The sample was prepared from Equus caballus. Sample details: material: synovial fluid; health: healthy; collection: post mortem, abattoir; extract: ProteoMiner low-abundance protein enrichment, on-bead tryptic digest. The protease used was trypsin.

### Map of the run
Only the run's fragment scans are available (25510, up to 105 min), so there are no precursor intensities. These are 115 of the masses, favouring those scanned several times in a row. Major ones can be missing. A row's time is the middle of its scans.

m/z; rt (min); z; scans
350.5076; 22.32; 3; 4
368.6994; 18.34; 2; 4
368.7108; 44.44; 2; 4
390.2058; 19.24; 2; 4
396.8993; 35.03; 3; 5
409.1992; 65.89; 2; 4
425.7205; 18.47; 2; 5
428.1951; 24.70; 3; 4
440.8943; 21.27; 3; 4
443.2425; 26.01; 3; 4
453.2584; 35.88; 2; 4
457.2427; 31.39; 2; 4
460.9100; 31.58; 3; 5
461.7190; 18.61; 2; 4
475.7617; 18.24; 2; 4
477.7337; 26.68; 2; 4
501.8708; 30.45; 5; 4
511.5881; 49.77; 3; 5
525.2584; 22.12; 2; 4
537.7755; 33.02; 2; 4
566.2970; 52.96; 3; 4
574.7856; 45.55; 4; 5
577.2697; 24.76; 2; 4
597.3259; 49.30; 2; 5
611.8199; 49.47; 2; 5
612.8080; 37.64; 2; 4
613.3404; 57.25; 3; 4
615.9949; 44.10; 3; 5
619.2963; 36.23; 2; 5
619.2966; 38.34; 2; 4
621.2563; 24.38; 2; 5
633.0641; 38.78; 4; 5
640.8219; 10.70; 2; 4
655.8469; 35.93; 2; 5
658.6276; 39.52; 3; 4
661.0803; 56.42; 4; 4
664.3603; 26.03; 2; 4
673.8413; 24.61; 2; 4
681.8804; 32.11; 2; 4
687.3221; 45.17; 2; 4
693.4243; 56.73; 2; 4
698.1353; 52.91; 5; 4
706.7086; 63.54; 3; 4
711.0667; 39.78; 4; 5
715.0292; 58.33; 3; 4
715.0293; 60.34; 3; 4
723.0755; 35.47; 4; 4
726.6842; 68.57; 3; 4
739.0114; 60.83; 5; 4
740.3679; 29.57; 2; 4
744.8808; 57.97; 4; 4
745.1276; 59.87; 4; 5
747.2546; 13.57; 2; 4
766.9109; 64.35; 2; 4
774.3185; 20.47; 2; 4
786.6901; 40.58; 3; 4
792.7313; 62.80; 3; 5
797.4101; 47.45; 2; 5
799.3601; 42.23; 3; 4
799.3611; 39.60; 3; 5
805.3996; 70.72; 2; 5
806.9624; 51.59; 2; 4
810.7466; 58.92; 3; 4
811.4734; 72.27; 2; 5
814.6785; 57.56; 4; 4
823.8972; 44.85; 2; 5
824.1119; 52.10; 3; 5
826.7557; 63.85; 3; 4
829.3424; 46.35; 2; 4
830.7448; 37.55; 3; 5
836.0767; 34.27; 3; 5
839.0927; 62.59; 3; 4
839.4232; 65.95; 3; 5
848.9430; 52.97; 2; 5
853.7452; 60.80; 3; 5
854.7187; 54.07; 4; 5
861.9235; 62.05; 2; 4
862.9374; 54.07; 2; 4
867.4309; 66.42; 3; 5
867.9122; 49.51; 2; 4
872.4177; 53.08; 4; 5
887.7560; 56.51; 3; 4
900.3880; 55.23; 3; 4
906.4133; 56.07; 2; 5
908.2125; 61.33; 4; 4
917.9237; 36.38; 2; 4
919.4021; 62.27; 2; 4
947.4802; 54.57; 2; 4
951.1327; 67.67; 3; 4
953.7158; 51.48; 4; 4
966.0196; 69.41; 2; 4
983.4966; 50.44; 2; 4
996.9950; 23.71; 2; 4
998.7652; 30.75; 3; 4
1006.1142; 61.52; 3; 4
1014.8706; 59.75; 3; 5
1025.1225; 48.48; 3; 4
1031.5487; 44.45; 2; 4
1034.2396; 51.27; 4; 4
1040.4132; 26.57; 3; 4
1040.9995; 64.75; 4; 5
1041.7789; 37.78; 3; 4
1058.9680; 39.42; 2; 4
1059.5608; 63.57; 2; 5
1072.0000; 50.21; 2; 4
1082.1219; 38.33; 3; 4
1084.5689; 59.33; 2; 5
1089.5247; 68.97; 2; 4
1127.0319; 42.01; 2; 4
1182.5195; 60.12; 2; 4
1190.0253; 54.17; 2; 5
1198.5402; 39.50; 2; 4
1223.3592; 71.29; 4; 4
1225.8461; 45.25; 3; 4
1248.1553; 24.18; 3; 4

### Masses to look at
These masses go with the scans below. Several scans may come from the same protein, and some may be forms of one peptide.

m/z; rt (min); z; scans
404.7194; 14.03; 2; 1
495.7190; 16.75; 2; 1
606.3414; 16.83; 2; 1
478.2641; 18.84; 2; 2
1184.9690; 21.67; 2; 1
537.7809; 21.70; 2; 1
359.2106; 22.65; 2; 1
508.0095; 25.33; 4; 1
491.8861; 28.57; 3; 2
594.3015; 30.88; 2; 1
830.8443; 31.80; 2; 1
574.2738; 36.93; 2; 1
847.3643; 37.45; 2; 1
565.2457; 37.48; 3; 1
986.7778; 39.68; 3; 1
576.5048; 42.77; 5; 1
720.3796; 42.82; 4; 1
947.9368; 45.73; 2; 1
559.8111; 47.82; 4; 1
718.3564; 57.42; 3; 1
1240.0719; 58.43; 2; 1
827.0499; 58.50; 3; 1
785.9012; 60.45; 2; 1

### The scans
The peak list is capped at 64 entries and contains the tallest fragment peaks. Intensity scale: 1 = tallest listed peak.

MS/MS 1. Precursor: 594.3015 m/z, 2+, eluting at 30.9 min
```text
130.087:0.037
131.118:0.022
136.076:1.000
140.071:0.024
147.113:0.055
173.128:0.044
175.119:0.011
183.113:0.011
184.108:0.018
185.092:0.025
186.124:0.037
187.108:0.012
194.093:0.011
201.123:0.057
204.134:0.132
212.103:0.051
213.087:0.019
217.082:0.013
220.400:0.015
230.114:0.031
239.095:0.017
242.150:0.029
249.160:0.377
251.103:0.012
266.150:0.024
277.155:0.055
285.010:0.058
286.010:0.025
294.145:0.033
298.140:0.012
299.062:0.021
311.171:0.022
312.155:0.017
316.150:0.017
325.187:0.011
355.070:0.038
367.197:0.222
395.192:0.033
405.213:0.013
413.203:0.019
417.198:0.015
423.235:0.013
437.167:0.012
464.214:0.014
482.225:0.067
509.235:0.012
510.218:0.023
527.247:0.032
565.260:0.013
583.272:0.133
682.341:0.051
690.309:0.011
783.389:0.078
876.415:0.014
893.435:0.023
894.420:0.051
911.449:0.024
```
Sequence: YLQTVTDYGK
Reliability: 0.99
Could also be: n/a
Labelled peaks:
y1-NH3	130.087
Y immonium	136.076
y1	147.113
TV-CO internal	173.128
TV-H2O internal	183.113
y2-H2O	186.124
y2-NH3	187.108
TV internal	201.123
y2	204.134
QT-H2O internal	212.103
TD internal	217.082
QT internal	230.114
LQ internal	242.150
a2	249.160
b2	277.155
VTD-H2O internal	298.140
VTD internal	316.150
y3	367.197
b3	405.213
TVTD internal	417.198
TDYG internal	437.167
y4-H2O	464.214
y4	482.225
y5-H2O	565.260
y5	583.272
y6	682.341
y7	783.389
y8-H2O	893.435
y8-NH3	894.420
y8	911.449

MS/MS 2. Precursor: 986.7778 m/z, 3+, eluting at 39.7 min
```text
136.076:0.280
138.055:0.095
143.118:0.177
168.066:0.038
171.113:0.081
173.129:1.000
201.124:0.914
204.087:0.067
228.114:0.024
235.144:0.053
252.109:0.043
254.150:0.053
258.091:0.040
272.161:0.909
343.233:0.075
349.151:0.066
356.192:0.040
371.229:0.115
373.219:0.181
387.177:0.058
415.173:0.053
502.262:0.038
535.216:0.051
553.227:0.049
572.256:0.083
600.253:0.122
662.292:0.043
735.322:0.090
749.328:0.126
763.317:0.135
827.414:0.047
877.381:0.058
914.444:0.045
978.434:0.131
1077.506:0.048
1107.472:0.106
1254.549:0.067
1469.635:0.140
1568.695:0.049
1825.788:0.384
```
Sequence: SIAVYGQYGGHPC[Carbamidomethyl]VGSAFETQSC[Carbamidomethyl]EPTR
Reliability: 0.99
Could also be: n/a
Labelled peaks:
Y immonium	136.076
AV-CO internal	143.118
AV internal	171.113
a2	173.129
b2	201.124
GGH internal	252.109
b3-H2O	254.150
PC[Carbamidomethyl] internal	258.091
b3	272.161
a4	343.233
YGQ internal	349.151
y3-NH3	356.192
b4	371.229
y3	373.219
YGGH internal	415.173
y4	502.262
y5	662.292
y13++	735.322
y6	749.328
y7	877.381
y8	978.434
y9	1107.472
y10	1254.549
y13	1469.635
y14	1568.695
y16	1825.788

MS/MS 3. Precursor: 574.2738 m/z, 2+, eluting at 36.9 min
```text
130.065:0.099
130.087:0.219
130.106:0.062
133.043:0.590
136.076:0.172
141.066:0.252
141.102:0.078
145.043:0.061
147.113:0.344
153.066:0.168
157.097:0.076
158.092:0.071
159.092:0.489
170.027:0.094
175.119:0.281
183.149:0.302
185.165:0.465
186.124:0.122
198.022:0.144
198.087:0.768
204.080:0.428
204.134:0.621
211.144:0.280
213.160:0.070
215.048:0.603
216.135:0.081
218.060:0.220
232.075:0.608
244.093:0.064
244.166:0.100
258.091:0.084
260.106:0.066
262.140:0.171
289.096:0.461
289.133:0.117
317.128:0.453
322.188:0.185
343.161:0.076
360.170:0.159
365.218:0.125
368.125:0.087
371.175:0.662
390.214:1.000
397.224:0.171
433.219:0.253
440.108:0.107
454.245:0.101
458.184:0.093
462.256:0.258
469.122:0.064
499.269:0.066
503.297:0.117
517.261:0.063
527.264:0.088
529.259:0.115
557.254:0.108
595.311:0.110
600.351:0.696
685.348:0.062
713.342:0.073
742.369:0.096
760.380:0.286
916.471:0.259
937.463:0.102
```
Sequence: AC[Carbamidomethyl]GVC[Carbamidomethyl]PLWGK
Reliability: 0.99
Could also be: n/a
Labelled peaks:
y1-NH3	130.087
C(cam) immonium	133.043
y1	147.113
W immonium	159.092
y2-H2O	186.124
a2	204.080
y2	204.134
b2	232.075
b3	289.096
C[Carbamidomethyl]GV internal	317.128
C[Carbamidomethyl]PL internal	371.175
y3	390.214
PLW internal	397.224
PLWG internal	454.245
y4	503.297
C[Carbamidomethyl]PLW internal	557.254
y5	600.351
y6	760.380
y8	916.471

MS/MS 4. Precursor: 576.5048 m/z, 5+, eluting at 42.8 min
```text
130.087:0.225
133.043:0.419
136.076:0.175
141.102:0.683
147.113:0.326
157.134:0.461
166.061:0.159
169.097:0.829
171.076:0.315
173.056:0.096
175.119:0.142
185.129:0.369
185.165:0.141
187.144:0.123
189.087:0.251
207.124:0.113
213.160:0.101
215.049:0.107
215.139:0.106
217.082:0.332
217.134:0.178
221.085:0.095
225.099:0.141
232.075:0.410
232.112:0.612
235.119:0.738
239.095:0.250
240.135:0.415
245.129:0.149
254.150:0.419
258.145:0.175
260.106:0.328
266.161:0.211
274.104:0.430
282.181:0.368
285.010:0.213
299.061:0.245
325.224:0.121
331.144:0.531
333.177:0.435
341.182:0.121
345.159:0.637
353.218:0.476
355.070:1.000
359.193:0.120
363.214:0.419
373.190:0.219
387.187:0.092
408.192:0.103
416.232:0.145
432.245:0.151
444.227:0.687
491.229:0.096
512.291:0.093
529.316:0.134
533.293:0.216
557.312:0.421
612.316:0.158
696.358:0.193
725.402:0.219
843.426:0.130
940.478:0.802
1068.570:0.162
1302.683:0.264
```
Sequence: IAC[Carbamidomethyl]VLPALTDGIQSHPHKPFYTVGEK
Reliability: 0.99
Could also be: n/a
Labelled peaks:
y1-NH3	130.087
C(cam) immonium	133.043
Y immonium	136.076
y1	147.113
a2	157.134
b2	185.129
y2-H2O	258.145
TDG internal	274.104
LPA internal	282.181
AC[Carbamidomethyl]V internal	331.144
y3	333.177
b3	345.159
PHK internal	363.214
C[Carbamidomethyl]VL internal	373.190
LTDG internal	387.187
PFY internal	408.192
a4	416.232
y4	432.245
b4	444.227
a5	529.316
y5	533.293
b5	557.312
y6	696.358
b7	725.402
y7	843.426
y8	940.478
y9	1068.570
y11	1302.683

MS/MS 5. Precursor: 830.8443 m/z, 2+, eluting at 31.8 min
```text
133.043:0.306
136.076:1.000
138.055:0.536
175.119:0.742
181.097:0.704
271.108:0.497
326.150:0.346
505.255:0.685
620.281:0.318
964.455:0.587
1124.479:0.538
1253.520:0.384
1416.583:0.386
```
Sequence: M[Oxidation]PYEC[Carbamidomethyl]GSSLDVC[Carbamidomethyl]AR
Reliability: 0.99
Could also be: n/a
Labelled peaks:
C(cam) immonium	133.043
Y immonium	136.076
y1	175.119
b2-CH4SO	181.097
y4	505.255
y5	620.281
y9	964.455
y10	1124.479
y11	1253.520
y12	1416.583

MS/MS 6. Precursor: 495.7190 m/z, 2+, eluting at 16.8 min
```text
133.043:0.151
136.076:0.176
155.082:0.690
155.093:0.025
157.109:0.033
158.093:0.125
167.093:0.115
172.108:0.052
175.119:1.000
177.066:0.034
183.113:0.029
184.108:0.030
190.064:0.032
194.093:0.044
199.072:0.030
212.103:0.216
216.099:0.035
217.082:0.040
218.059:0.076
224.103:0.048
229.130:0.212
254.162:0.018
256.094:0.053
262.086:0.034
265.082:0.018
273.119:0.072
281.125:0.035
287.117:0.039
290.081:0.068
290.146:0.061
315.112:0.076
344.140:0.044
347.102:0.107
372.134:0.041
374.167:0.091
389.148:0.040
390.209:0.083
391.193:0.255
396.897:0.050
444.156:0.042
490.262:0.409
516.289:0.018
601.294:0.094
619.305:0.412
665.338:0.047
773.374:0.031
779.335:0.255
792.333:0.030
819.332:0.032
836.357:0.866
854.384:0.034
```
Sequence: GPGC[Carbamidomethyl]EVTDR
Reliability: 0.99
Could also be: n/a
Labelled peaks:
C(cam) immonium	133.043
b2	155.082
y1-H2O	157.109
y1-NH3	158.093
y1	175.119
a3	184.108
GC[Carbamidomethyl]-CO internal	190.064
b3-H2O	194.093
TD-H2O internal	199.072
b3	212.103
TD internal	217.082
GC[Carbamidomethyl] internal	218.059
C[Carbamidomethyl]E-CO internal	262.086
y2-NH3	273.119
C[Carbamidomethyl]E internal	290.081
y2	290.146
PGC[Carbamidomethyl] internal	315.112
a4	344.140
GC[Carbamidomethyl]E internal	347.102
b4	372.134
y3-NH3	374.167
C[Carbamidomethyl]EV internal	389.148
y3	391.193
PGC[Carbamidomethyl]E internal	444.156
y4	490.262
y5-H2O	601.294
y5	619.305
y6	779.335
y7-NH3	819.332
y7	836.357

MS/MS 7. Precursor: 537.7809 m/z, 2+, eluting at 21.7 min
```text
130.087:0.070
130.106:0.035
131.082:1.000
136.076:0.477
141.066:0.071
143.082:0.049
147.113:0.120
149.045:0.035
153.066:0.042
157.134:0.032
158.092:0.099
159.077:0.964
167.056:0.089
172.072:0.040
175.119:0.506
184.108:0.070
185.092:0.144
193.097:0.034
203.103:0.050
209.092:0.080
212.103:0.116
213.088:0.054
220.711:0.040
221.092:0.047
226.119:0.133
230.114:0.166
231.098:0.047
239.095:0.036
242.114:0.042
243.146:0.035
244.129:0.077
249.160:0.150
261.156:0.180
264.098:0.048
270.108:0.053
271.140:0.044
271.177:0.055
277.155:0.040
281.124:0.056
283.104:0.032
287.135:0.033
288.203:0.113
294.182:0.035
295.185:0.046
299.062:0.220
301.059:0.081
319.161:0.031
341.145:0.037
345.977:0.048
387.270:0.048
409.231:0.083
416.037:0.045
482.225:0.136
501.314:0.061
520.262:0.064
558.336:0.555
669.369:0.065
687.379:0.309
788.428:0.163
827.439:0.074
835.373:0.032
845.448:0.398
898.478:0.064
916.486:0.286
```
Sequence: SAAGTEGNVLR
Reliability: 0.99
Could also be: n/a
Labelled peaks:
a2	131.082
b2-H2O	141.066
AA internal	143.082
y1-NH3	158.092
b2	159.077
GN internal	172.072
y1	175.119
TE-CO internal	203.103
b3-H2O	212.103
TE-H2O internal	213.088
b3	230.114
TE internal	231.098
GNV internal	271.140
y2-NH3	271.177
b4	287.135
y2	288.203
y3	387.270
y4	501.314
y5	558.336
y6-H2O	669.369
y6	687.379
y7	788.428
y8-H2O	827.439
y8	845.448
y9-H2O	898.478
y9	916.486

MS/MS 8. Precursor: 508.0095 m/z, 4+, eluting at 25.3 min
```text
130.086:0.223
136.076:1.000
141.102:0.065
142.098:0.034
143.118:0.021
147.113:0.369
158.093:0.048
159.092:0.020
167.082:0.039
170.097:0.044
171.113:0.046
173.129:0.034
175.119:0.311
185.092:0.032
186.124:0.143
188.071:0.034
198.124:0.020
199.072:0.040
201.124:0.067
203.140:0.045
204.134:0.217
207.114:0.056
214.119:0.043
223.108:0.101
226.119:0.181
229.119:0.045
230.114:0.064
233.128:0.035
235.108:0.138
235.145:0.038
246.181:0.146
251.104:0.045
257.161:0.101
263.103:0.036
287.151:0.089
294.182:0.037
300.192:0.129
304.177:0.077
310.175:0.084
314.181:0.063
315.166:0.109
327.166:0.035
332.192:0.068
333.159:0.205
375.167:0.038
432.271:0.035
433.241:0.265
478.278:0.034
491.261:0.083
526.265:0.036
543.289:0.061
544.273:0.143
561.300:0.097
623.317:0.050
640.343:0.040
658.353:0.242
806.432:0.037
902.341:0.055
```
Sequence: FRKPYNVESYSPQTQGK
Reliability: 0.99
Could also be: n/a
Labelled peaks:
y1-NH3	130.086
Y immonium	136.076
y1	147.113
SP-H2O internal	167.082
SP internal	185.092
y2-H2O	186.124
PQ-CO internal	198.124
VE-CO internal	201.124
y2	204.134
NV internal	214.119
SY-CO internal	223.108
PQ internal	226.119
VE internal	229.119
QT internal	230.114
SY internal	251.104
b2-NH3	287.151
b2	304.177
y3-H2O	314.181
y3-NH3	315.166
PQT internal	327.166
y3	332.192
PYN internal	375.167
b3	432.271
y4	433.241
y5-H2O	543.289
y5-NH3	544.273
y5	561.300
y6-H2O	640.343
y6	658.353
b6	806.432

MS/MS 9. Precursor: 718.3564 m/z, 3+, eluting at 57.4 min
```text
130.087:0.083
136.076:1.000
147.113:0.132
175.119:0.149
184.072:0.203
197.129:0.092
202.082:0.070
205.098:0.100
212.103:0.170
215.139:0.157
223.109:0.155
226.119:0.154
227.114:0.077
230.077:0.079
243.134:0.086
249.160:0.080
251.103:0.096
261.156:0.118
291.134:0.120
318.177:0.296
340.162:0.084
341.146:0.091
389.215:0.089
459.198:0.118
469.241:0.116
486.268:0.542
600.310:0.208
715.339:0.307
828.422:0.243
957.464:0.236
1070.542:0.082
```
Sequence: GGSAGFVSGLSYLELDNPAGNK
Reliability: 0.99
Could also be: n/a
Labelled peaks:
y1-NH3	130.087
Y immonium	136.076
y1	147.113
b3-H2O	184.072
b3	202.082
GF internal	205.098
NP internal	212.103
LE-CO internal	215.139
SY-CO internal	223.109
PAG internal	226.119
DN internal	230.077
LE internal	243.134
SY internal	251.103
y2	261.156
y3	318.177
NPAG internal	340.162
y4	389.215
b6-H2O	459.198
y5-NH3	469.241
y5	486.268
y6	600.310
y7	715.339
y8	828.422
y9	957.464
y10	1070.542

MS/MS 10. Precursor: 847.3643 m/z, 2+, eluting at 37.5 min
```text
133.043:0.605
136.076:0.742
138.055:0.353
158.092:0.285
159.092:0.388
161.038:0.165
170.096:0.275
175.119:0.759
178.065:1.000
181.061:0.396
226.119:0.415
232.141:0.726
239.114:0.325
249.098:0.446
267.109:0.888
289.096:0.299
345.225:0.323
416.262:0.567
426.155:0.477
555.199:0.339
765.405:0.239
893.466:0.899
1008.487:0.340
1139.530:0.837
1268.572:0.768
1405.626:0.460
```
Sequence: C[Carbamidomethyl]QHEMDQYWAIGR
Reliability: 0.99
Could also be: n/a
Labelled peaks:
a1	133.043
Y immonium	136.076
y1-NH3	158.092
W immonium	159.092
y1	175.119
y2	232.141
HE-CO internal	239.114
HE-H2O internal	249.098
HE internal	267.109
b2	289.096
y3	345.225
y4	416.262
b3	426.155
b4	555.199
y6	765.405
y7	893.466
y8	1008.487
y9	1139.530
y10	1268.572
y11	1405.626

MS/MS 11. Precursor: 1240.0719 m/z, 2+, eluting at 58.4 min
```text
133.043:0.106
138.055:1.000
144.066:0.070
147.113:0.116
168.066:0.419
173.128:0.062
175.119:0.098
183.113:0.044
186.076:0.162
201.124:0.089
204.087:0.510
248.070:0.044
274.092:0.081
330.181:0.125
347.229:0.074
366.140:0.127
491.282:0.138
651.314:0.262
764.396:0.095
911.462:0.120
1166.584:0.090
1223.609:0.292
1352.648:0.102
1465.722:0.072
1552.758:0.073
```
Sequence: VTFSC[Carbamidomethyl]SGGMSLEGPSAFLC[Carbamidomethyl]GSSLK
Reliability: 0.99
Could also be: n/a
Labelled peaks:
C(cam) immonium	133.043
y1	147.113
a2	173.128
b2-H2O	183.113
b2	201.124
SC[Carbamidomethyl] internal	248.070
b3-H2O	330.181
y3	347.229
y5	491.282
y6	651.314
y7	764.396
y8	911.462
y11	1166.584
y12	1223.609
y13	1352.648
y14	1465.722
y15	1552.758

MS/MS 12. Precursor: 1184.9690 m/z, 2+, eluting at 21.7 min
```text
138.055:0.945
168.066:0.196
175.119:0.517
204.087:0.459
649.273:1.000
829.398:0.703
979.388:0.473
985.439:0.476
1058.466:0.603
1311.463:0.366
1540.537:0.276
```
Sequence: RLLC[Carbamidomethyl]NGDNDC[Carbamidomethyl]GDQSDEANC[Carbamidomethyl]R
Reliability: 0.90
Could also be: n/a
Labelled peaks:
y1	175.119
y5	649.273
b7	829.398
y8	979.388
b9	1058.466
y11	1311.463
y13	1540.537

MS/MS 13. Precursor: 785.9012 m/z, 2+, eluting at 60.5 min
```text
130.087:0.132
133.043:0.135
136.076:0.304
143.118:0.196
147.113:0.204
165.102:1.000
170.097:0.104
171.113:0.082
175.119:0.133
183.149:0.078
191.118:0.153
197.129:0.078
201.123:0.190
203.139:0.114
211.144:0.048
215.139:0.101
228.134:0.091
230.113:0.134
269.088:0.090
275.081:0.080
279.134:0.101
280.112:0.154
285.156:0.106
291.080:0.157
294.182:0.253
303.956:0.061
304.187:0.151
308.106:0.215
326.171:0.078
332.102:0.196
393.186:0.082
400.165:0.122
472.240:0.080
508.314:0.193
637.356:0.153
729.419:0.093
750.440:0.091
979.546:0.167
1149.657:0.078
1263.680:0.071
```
Sequence: FC[Carbamidomethyl]NGLTQIETLFK
Reliability: 0.99
Could also be: n/a
Labelled peaks:
y1-NH3	130.087
C(cam) immonium	133.043
y1	147.113
a2	280.112
NGL internal	285.156
y2	294.182
b2	308.106
C[Carbamidomethyl]NG internal	332.102
TQIE internal	472.240
y4	508.314
y5	637.356
y6	750.440
y8	979.546
y10	1149.657

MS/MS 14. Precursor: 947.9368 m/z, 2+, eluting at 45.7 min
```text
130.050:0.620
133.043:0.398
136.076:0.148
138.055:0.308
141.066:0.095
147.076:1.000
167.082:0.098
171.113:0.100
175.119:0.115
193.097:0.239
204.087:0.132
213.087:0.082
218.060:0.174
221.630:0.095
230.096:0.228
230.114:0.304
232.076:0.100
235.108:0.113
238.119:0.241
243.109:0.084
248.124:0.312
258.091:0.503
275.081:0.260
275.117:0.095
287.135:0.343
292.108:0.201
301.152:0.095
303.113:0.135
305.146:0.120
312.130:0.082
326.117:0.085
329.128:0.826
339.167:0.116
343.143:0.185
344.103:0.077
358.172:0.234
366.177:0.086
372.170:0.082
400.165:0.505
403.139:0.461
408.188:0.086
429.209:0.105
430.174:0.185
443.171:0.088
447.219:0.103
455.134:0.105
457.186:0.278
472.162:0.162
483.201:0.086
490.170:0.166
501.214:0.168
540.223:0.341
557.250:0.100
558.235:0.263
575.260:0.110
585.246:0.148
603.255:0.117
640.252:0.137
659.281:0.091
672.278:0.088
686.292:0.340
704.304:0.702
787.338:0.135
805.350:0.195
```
Sequence: C[Carbamidomethyl]GGQSISVTSITPC[Carbamidomethyl]AAGTQ
Reliability: 0.99
Could also be: n/a
Labelled peaks:
y1-NH3	130.050
a1	133.043
y1	147.076
b2	218.060
PC[Carbamidomethyl]-CO internal	230.096
y2-H2O	230.114
C[Carbamidomethyl]A internal	232.076
GGQ internal	243.109
y2	248.124
PC[Carbamidomethyl] internal	258.091
b3	275.081
y3-H2O	287.135
AAGT internal	301.152
C[Carbamidomethyl]AA internal	303.113
y3	305.146
PC[Carbamidomethyl]A internal	329.128
y4-H2O	358.172
PC[Carbamidomethyl]AA internal	400.165
b4	403.139
y5-H2O	429.209
TPC[Carbamidomethyl]A internal	430.174
y5	447.219
PC[Carbamidomethyl]AAG internal	457.186
b5-H2O	472.162
b5	490.170
PC[Carbamidomethyl]AAGT internal	558.235
a6	575.260
b6-H2O	585.246
b6	603.255
b7-H2O	672.278
y7-H2O	686.292
y7	704.304
y8-H2O	787.338
y8	805.350

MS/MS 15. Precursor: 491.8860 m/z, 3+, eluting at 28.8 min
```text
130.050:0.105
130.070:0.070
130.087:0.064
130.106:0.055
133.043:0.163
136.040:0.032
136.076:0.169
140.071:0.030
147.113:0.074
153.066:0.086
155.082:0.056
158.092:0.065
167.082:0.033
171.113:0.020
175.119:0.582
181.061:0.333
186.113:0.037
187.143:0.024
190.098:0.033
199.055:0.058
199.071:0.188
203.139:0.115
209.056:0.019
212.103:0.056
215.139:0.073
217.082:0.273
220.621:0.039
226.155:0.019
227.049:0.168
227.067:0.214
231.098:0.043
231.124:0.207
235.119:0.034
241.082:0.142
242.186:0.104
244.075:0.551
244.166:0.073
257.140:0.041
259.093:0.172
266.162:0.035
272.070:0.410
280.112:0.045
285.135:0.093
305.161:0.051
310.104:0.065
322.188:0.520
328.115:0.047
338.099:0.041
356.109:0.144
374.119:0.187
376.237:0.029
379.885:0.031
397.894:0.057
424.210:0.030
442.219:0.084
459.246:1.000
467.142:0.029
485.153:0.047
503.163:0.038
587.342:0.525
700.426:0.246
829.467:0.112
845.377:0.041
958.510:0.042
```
Sequence: [Gln->pyro-Glu]-QC[Carbamidomethyl]EDEELKHFR
Reliability: 0.99
Could also be: n/a
Labelled peaks:
C(cam) immonium	133.043
y1-NH3	158.092
y1	175.119
EE-CO internal	231.098
EE-H2O internal	241.082
LK internal	242.186
a2	244.075
HF-CO internal	257.140
EE internal	259.093
KH internal	266.162
b2	272.070
HF internal	285.135
y2-NH3	305.161
y2	322.188
EDE-H2O internal	356.109
EDE internal	374.119
y3-NH3	442.219
y3	459.246
EDEE internal	503.163
y4	587.342
y5	700.426
y6	829.467
y7	958.510

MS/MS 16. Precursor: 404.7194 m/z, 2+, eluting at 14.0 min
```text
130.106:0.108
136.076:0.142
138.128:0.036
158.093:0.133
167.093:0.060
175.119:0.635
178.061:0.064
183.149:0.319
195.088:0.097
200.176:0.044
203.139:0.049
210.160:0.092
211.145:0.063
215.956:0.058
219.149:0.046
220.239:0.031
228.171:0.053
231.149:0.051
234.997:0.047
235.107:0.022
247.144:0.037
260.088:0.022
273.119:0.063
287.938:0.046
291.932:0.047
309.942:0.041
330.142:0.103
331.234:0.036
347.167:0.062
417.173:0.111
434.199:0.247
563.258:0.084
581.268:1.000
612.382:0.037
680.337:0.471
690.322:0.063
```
Sequence: KVFSGDR
Reliability: 0.99
Could also be: n/a
Labelled peaks:
y1-NH3	158.093
y1	175.119
a2	200.176
b2-H2O	210.160
b2-NH3	211.145
VF-CO internal	219.149
b2	228.171
FS internal	235.107
VF internal	247.144
SGD internal	260.088
y2-NH3	273.119
y3-NH3	330.142
y3	347.167
y4-NH3	417.173
y4	434.199
y5-H2O	563.258
y5	581.268
y6	680.337

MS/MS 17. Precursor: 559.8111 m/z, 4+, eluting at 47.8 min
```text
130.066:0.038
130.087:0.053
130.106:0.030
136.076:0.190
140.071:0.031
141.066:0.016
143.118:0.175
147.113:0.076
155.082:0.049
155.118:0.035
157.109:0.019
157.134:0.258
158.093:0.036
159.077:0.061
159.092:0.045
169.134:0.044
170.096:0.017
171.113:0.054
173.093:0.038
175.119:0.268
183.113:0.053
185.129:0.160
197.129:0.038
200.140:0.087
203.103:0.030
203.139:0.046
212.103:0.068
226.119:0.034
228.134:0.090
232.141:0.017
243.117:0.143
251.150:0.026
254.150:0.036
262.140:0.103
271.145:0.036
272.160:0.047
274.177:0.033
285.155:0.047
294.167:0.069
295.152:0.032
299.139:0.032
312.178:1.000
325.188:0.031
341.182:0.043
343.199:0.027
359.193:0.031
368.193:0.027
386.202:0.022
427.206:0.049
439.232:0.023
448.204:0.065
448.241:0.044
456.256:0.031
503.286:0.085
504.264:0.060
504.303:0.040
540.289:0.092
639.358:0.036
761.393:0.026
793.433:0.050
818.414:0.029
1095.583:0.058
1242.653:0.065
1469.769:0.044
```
Sequence: LATGINLFTNRLEGPVLDHR
Reliability: 0.90
Could also be: n/a
Labelled peaks:
TG-H2O internal	141.066
GI-CO internal	143.118
GP internal	155.082
y1-H2O	157.109
a2	157.134
y1-NH3	158.093
TG internal	159.077
PV-CO internal	169.134
GI internal	171.113
AT internal	173.093
y1	175.119
b2	185.129
PV internal	197.129
IN-CO internal	200.140
IN internal	228.134
GPV internal	254.150
TGI internal	272.160
GIN internal	285.155
y2-H2O	294.167
y2-NH3	295.152
y2	312.178
b4-H2O	325.188
b4	343.199
TGIN internal	386.202
y3	427.206
RLEG internal	456.256
y4	540.289
y5	639.358
y7	793.433

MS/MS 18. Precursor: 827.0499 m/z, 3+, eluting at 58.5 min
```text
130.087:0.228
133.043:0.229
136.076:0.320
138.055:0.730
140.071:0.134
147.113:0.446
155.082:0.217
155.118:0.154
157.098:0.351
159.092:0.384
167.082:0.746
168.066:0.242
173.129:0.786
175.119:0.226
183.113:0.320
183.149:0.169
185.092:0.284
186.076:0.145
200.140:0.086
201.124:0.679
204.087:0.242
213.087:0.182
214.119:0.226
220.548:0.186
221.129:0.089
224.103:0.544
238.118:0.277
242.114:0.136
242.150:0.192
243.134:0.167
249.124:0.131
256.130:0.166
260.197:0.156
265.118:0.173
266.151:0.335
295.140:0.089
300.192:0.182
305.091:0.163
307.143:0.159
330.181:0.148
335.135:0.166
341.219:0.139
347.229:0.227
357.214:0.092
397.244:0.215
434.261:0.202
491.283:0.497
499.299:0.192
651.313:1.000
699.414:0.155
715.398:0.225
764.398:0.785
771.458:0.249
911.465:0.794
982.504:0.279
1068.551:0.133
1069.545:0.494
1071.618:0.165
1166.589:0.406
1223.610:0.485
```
The same neutral mass as scan 11, at another charge and at about the same time. The peaks in common include scan 11's y1, y3, y5, y6, y7, y8, y11 and y12.
Sequence: VTFSC[Carbamidomethyl]SGGMSLEGPSAFLC[Carbamidomethyl]GSSLK
Reliability: 0.99
Could also be: n/a
Labelled peaks:
y1-NH3	130.087
C(cam) immonium	133.043
y1	147.113
GP internal	155.082
PS-CO internal	157.098
PS-H2O internal	167.082
a2	173.129
b2-H2O	183.113
PS internal	185.092
b2	201.124
TF-CO internal	221.129
GPS-H2O internal	224.103
PSA-H2O internal	238.118
GPS internal	242.114
LE internal	243.134
TF internal	249.124
PSA internal	256.130
y2	260.197
C[Carbamidomethyl]SG internal	305.091
b3-H2O	330.181
y3	347.229
y4	434.261
y5	491.283
y6	651.313
y7	764.398
y8	911.465
y9	982.504
y10	1069.545
y11	1166.589
y12	1223.610

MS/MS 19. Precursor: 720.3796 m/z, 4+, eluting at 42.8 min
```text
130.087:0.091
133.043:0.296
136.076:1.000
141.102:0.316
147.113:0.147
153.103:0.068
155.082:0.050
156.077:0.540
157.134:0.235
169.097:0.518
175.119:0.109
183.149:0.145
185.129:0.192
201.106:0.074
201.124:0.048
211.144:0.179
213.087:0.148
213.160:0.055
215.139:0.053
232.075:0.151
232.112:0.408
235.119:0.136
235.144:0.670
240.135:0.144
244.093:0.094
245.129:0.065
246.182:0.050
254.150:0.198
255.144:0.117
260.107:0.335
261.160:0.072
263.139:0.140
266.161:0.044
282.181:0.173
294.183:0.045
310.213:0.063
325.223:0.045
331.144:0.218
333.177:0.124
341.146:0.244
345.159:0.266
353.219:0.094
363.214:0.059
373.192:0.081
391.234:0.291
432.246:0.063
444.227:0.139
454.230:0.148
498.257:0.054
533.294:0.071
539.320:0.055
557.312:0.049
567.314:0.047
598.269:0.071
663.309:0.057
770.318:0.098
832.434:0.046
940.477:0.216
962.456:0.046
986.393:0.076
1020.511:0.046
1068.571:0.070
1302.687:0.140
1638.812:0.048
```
Same neutral mass as scan 4, in a different charge state and at about the same time. Recurring here: that scan's b5, y1, y3, y4, y5, y8, y9 and y11.
Sequence: IAC[Carbamidomethyl]VLPALTDGIQSHPHKPFYTVGEK
Reliability: 0.90
Could also be: n/a
Labelled peaks:
y1-NH3	130.087
C(cam) immonium	133.043
Y immonium	136.076
y1	147.113
a2	157.134
b2	185.129
LPA internal	282.181
VLP internal	310.213
AC[Carbamidomethyl]V internal	331.144
y3	333.177
b3	345.159
PHK internal	363.214
C[Carbamidomethyl]VL internal	373.192
y4	432.246
b4	444.227
PALTD internal	498.257
y5	533.294
b5	557.312
y8	940.477
y9	1068.571
y11	1302.687

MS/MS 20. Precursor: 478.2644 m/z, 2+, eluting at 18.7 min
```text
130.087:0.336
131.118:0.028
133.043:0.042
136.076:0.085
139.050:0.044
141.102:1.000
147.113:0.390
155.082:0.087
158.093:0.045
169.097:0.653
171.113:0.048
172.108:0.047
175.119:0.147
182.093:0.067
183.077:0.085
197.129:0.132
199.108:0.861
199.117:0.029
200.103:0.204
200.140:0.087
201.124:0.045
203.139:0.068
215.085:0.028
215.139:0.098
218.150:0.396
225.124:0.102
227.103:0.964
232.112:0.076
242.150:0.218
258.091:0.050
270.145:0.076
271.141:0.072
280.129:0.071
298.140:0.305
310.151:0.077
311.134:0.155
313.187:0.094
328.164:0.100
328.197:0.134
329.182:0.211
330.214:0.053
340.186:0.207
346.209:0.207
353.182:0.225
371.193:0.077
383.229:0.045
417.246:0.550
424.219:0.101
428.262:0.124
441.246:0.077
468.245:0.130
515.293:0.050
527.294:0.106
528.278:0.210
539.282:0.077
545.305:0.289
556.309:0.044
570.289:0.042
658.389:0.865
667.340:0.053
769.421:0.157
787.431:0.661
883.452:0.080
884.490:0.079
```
Sequence: APELQAQAK
Reliability: 0.99
Could also be: n/a
Labelled peaks:
y1-NH3	130.087
a2	141.102
y1	147.113
b2	169.097
QA-CO internal	172.108
PE-CO internal	199.108
QA internal	200.103
y2-H2O	200.140
y2-NH3	201.124
y2	218.150
PE internal	227.103
LQ internal	242.150
a3	270.145
AQA internal	271.141
b3-H2O	280.129
b3	298.140
LQA internal	313.187
QAQ internal	328.164
y3-H2O	328.197
y3-NH3	329.182
PEL internal	340.186
y3	346.209
ELQ-H2O internal	353.182
ELQ internal	371.193
y4	417.246
LQAQ internal	441.246
PELQ internal	468.245
y5-NH3	528.278
b5	539.282
y5	545.305
y6	658.389
PELQAQ internal	667.340
y7-H2O	769.421
y7	787.431
y8	884.490

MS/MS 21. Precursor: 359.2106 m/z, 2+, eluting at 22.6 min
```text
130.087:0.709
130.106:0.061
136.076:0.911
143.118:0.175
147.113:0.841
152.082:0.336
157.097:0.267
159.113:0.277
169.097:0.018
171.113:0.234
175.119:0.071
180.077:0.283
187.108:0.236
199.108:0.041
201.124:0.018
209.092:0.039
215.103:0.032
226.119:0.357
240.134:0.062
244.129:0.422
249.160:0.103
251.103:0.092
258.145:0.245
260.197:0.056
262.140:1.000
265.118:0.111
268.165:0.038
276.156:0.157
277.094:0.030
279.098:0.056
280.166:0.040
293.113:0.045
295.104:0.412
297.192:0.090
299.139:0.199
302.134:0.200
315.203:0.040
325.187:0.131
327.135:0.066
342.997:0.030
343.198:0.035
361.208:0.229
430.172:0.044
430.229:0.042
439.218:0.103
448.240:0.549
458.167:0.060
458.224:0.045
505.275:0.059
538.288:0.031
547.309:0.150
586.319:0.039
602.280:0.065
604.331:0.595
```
Sequence: LGVSVDK
Reliability: 0.99
Could also be: n/a
Labelled peaks:
y1-NH3	130.087
a2	143.118
y1	147.113
GV internal	157.097
VS-CO internal	159.113
VS-H2O internal	169.097
b2	171.113
VS internal	187.108
VD internal	215.103
y2-H2O	244.129
y2	262.140
SVD internal	302.134
y3-H2O	343.198
y3	361.208
y4-H2O	430.229
y4	448.240
y5	547.309
y6-H2O	586.319
y6	604.331

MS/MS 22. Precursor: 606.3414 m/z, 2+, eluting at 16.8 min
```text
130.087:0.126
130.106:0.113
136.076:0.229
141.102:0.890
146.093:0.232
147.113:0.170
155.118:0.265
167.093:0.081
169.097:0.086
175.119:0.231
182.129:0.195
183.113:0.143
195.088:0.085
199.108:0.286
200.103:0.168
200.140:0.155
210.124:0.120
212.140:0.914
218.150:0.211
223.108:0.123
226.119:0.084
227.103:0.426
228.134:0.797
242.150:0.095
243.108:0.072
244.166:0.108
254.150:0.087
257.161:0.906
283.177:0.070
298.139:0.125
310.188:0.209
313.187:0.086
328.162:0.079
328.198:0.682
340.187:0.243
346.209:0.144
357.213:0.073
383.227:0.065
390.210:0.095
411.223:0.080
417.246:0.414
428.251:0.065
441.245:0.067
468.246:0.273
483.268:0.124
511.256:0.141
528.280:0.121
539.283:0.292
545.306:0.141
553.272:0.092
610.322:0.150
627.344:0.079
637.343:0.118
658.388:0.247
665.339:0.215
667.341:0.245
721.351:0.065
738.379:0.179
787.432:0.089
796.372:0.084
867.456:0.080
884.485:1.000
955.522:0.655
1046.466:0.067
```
Compared with scan 20, the neutral mass is about 256.15 Da heavier. Shared peaks include scan 20's y1, y2, y3, y4, y5, y6, y7 and y8.
Sequence: [Carbamidomethyl]-AKAPELQAQAK
Reliability: 0.75
Could also be: something unlisted (0.25)
Labelled peaks:
y1-NH3	130.087
y1	147.113
y2-H2O	200.140
y2	218.150
b2	257.161
APE internal	298.139
b3-H2O	310.188
LQA internal	313.187
QAQ internal	328.162
b3	328.198
PEL internal	340.187
y3	346.209
APEL internal	411.223
y4	417.246
LQAQ internal	441.245
PELQ internal	468.246
y5-NH3	528.280
PELQA internal	539.283
y5	545.306
y6	658.388
PELQAQ internal	667.341
y7	787.432
y8-NH3	867.456
y8	884.485
y9	955.522

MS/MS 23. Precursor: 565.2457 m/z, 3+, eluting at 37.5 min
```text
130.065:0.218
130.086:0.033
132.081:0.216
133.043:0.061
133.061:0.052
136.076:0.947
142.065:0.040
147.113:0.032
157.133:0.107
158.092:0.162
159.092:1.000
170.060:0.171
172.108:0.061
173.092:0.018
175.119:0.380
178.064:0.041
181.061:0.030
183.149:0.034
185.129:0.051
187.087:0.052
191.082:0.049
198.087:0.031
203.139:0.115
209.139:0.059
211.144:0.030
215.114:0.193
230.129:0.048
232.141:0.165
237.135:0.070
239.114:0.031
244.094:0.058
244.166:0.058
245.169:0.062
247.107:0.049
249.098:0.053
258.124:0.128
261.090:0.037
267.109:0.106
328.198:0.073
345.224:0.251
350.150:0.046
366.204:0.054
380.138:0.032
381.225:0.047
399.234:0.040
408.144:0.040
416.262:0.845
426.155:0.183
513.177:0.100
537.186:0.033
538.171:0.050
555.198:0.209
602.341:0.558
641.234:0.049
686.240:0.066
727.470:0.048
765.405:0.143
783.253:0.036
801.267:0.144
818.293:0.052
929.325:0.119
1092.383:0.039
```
The same neutral mass as scan 10, in a different charge state and at about the same time. Shared peaks include that scan's b3, b4, y1, y2, y3, y4 and y6.
Sequence: C[Carbamidomethyl]QHEMDQYWAIGR
Reliability: 0.99
Could also be: n/a
Labelled peaks:
a1	133.043
Y immonium	136.076
AI-CO internal	157.133
y1-NH3	158.092
W immonium	159.092
y1	175.119
AI internal	185.129
y2-NH3	215.114
WA-CO internal	230.129
y2	232.141
HE-CO internal	239.114
DQ internal	244.094
HE-H2O internal	249.098
WA internal	258.124
EM internal	261.090
HE internal	267.109
y3-NH3	328.198
y3	345.224
YW internal	350.150
y4-NH3	399.234
b3-H2O	408.144
y4	416.262
b3	426.155
HEMD internal	513.177
b4-H2O	537.186
b4-NH3	538.171
b4	555.198
y5	602.341
b5	686.240
y6	765.405
b6-H2O	783.253
b6	801.267
b7	929.325
b8	1092.383

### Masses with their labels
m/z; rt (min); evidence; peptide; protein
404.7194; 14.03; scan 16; KVFSGDR; Complement component C7 (A0A9L0TLN0)
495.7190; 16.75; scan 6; GPGC[Carbamidomethyl]EVTDR; C8B
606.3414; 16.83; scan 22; [Carbamidomethyl]-AKAPELQAQAK (uncertain); a variant or close relative of APOA2, if the peptide is right
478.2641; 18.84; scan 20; APELQAQAK; APOA2
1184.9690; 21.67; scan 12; RLLC[Carbamidomethyl]NGDNDC[Carbamidomethyl]GDQSDEANC[Carbamidomethyl]R; C8B
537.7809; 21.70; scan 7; SAAGTEGNVLR; Complement component C7 (A0A9L0TLN0)
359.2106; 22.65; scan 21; LGVSVDK; C8B
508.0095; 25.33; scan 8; FRKPYNVESYSPQTQGK; C8B
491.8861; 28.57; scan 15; [Gln->pyro-Glu]-QC[Carbamidomethyl]EDEELKHFR; Complement component C7 (A0A9L0TLN0)
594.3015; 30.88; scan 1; YLQTVTDYGK; APOA2
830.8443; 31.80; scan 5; M[Oxidation]PYEC[Carbamidomethyl]GSSLDVC[Carbamidomethyl]AR; Complement component C7 (A0A9L0TLN0)
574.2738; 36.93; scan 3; AC[Carbamidomethyl]GVC[Carbamidomethyl]PLWGK; Complement component C7 (A0A9L0TLN0)
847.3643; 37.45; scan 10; C[Carbamidomethyl]QHEMDQYWAIGR; C8B
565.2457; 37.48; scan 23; C[Carbamidomethyl]QHEMDQYWAIGR; C8B
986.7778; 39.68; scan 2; SIAVYGQYGGHPC[Carbamidomethyl]VGSAFETQSC[Carbamidomethyl]EPTR; Complement component C7 (A0A9L0TLN0)
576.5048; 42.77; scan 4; IAC[Carbamidomethyl]VLPALTDGIQSHPHKPFYTVGEK; Complement component C7 (A0A9L0TLN0)
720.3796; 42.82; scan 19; IAC[Carbamidomethyl]VLPALTDGIQSHPHKPFYTVGEK; Complement component C7 (A0A9L0TLN0)
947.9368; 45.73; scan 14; C[Carbamidomethyl]GGQSISVTSITPC[Carbamidomethyl]AAGTQ; Complement component C7 (A0A9L0TLN0)
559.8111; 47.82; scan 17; LATGINLFTNRLEGPVLDHR; C8B
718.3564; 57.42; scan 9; GGSAGFVSGLSYLELDNPAGNK; Complement component C7 (A0A9L0TLN0)
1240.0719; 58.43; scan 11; VTFSC[Carbamidomethyl]SGGMSLEGPSAFLC[Carbamidomethyl]GSSLK; Complement component C7 (A0A9L0TLN0)
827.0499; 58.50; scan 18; VTFSC[Carbamidomethyl]SGGMSLEGPSAFLC[Carbamidomethyl]GSSLK; Complement component C7 (A0A9L0TLN0)
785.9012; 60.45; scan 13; FC[Carbamidomethyl]NGLTQIETLFK; CKB

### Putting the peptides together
- Scans 1 and 20: 2 peptides of Apolipoprotein A-II (APOA2, P83704). These scans cover residues 14-23 and 31-39 of its 76 residues. Scan 22 may belong here too.
- Scans 2, 3, 4, 5, 7, 9, 11, 14, 15, 16, 18 and 19: 10 peptides of Complement component C7 (C7, A0A9L0TLN0). These scans cover residues 264-290, 380-386, 575-585, 592-613, 757-767, 842-891, 930-943, 985-994 and 1038-1056 of its 1056 residues.
- Scans 6, 8, 10, 12, 17, 21 and 23: 6 peptides of Complement component C8 beta chain (C8B, A0A3Q2LBD1). These scans cover residues 137-156, 162-194, 210-226, 396-402 and 531-539 of its 590 residues.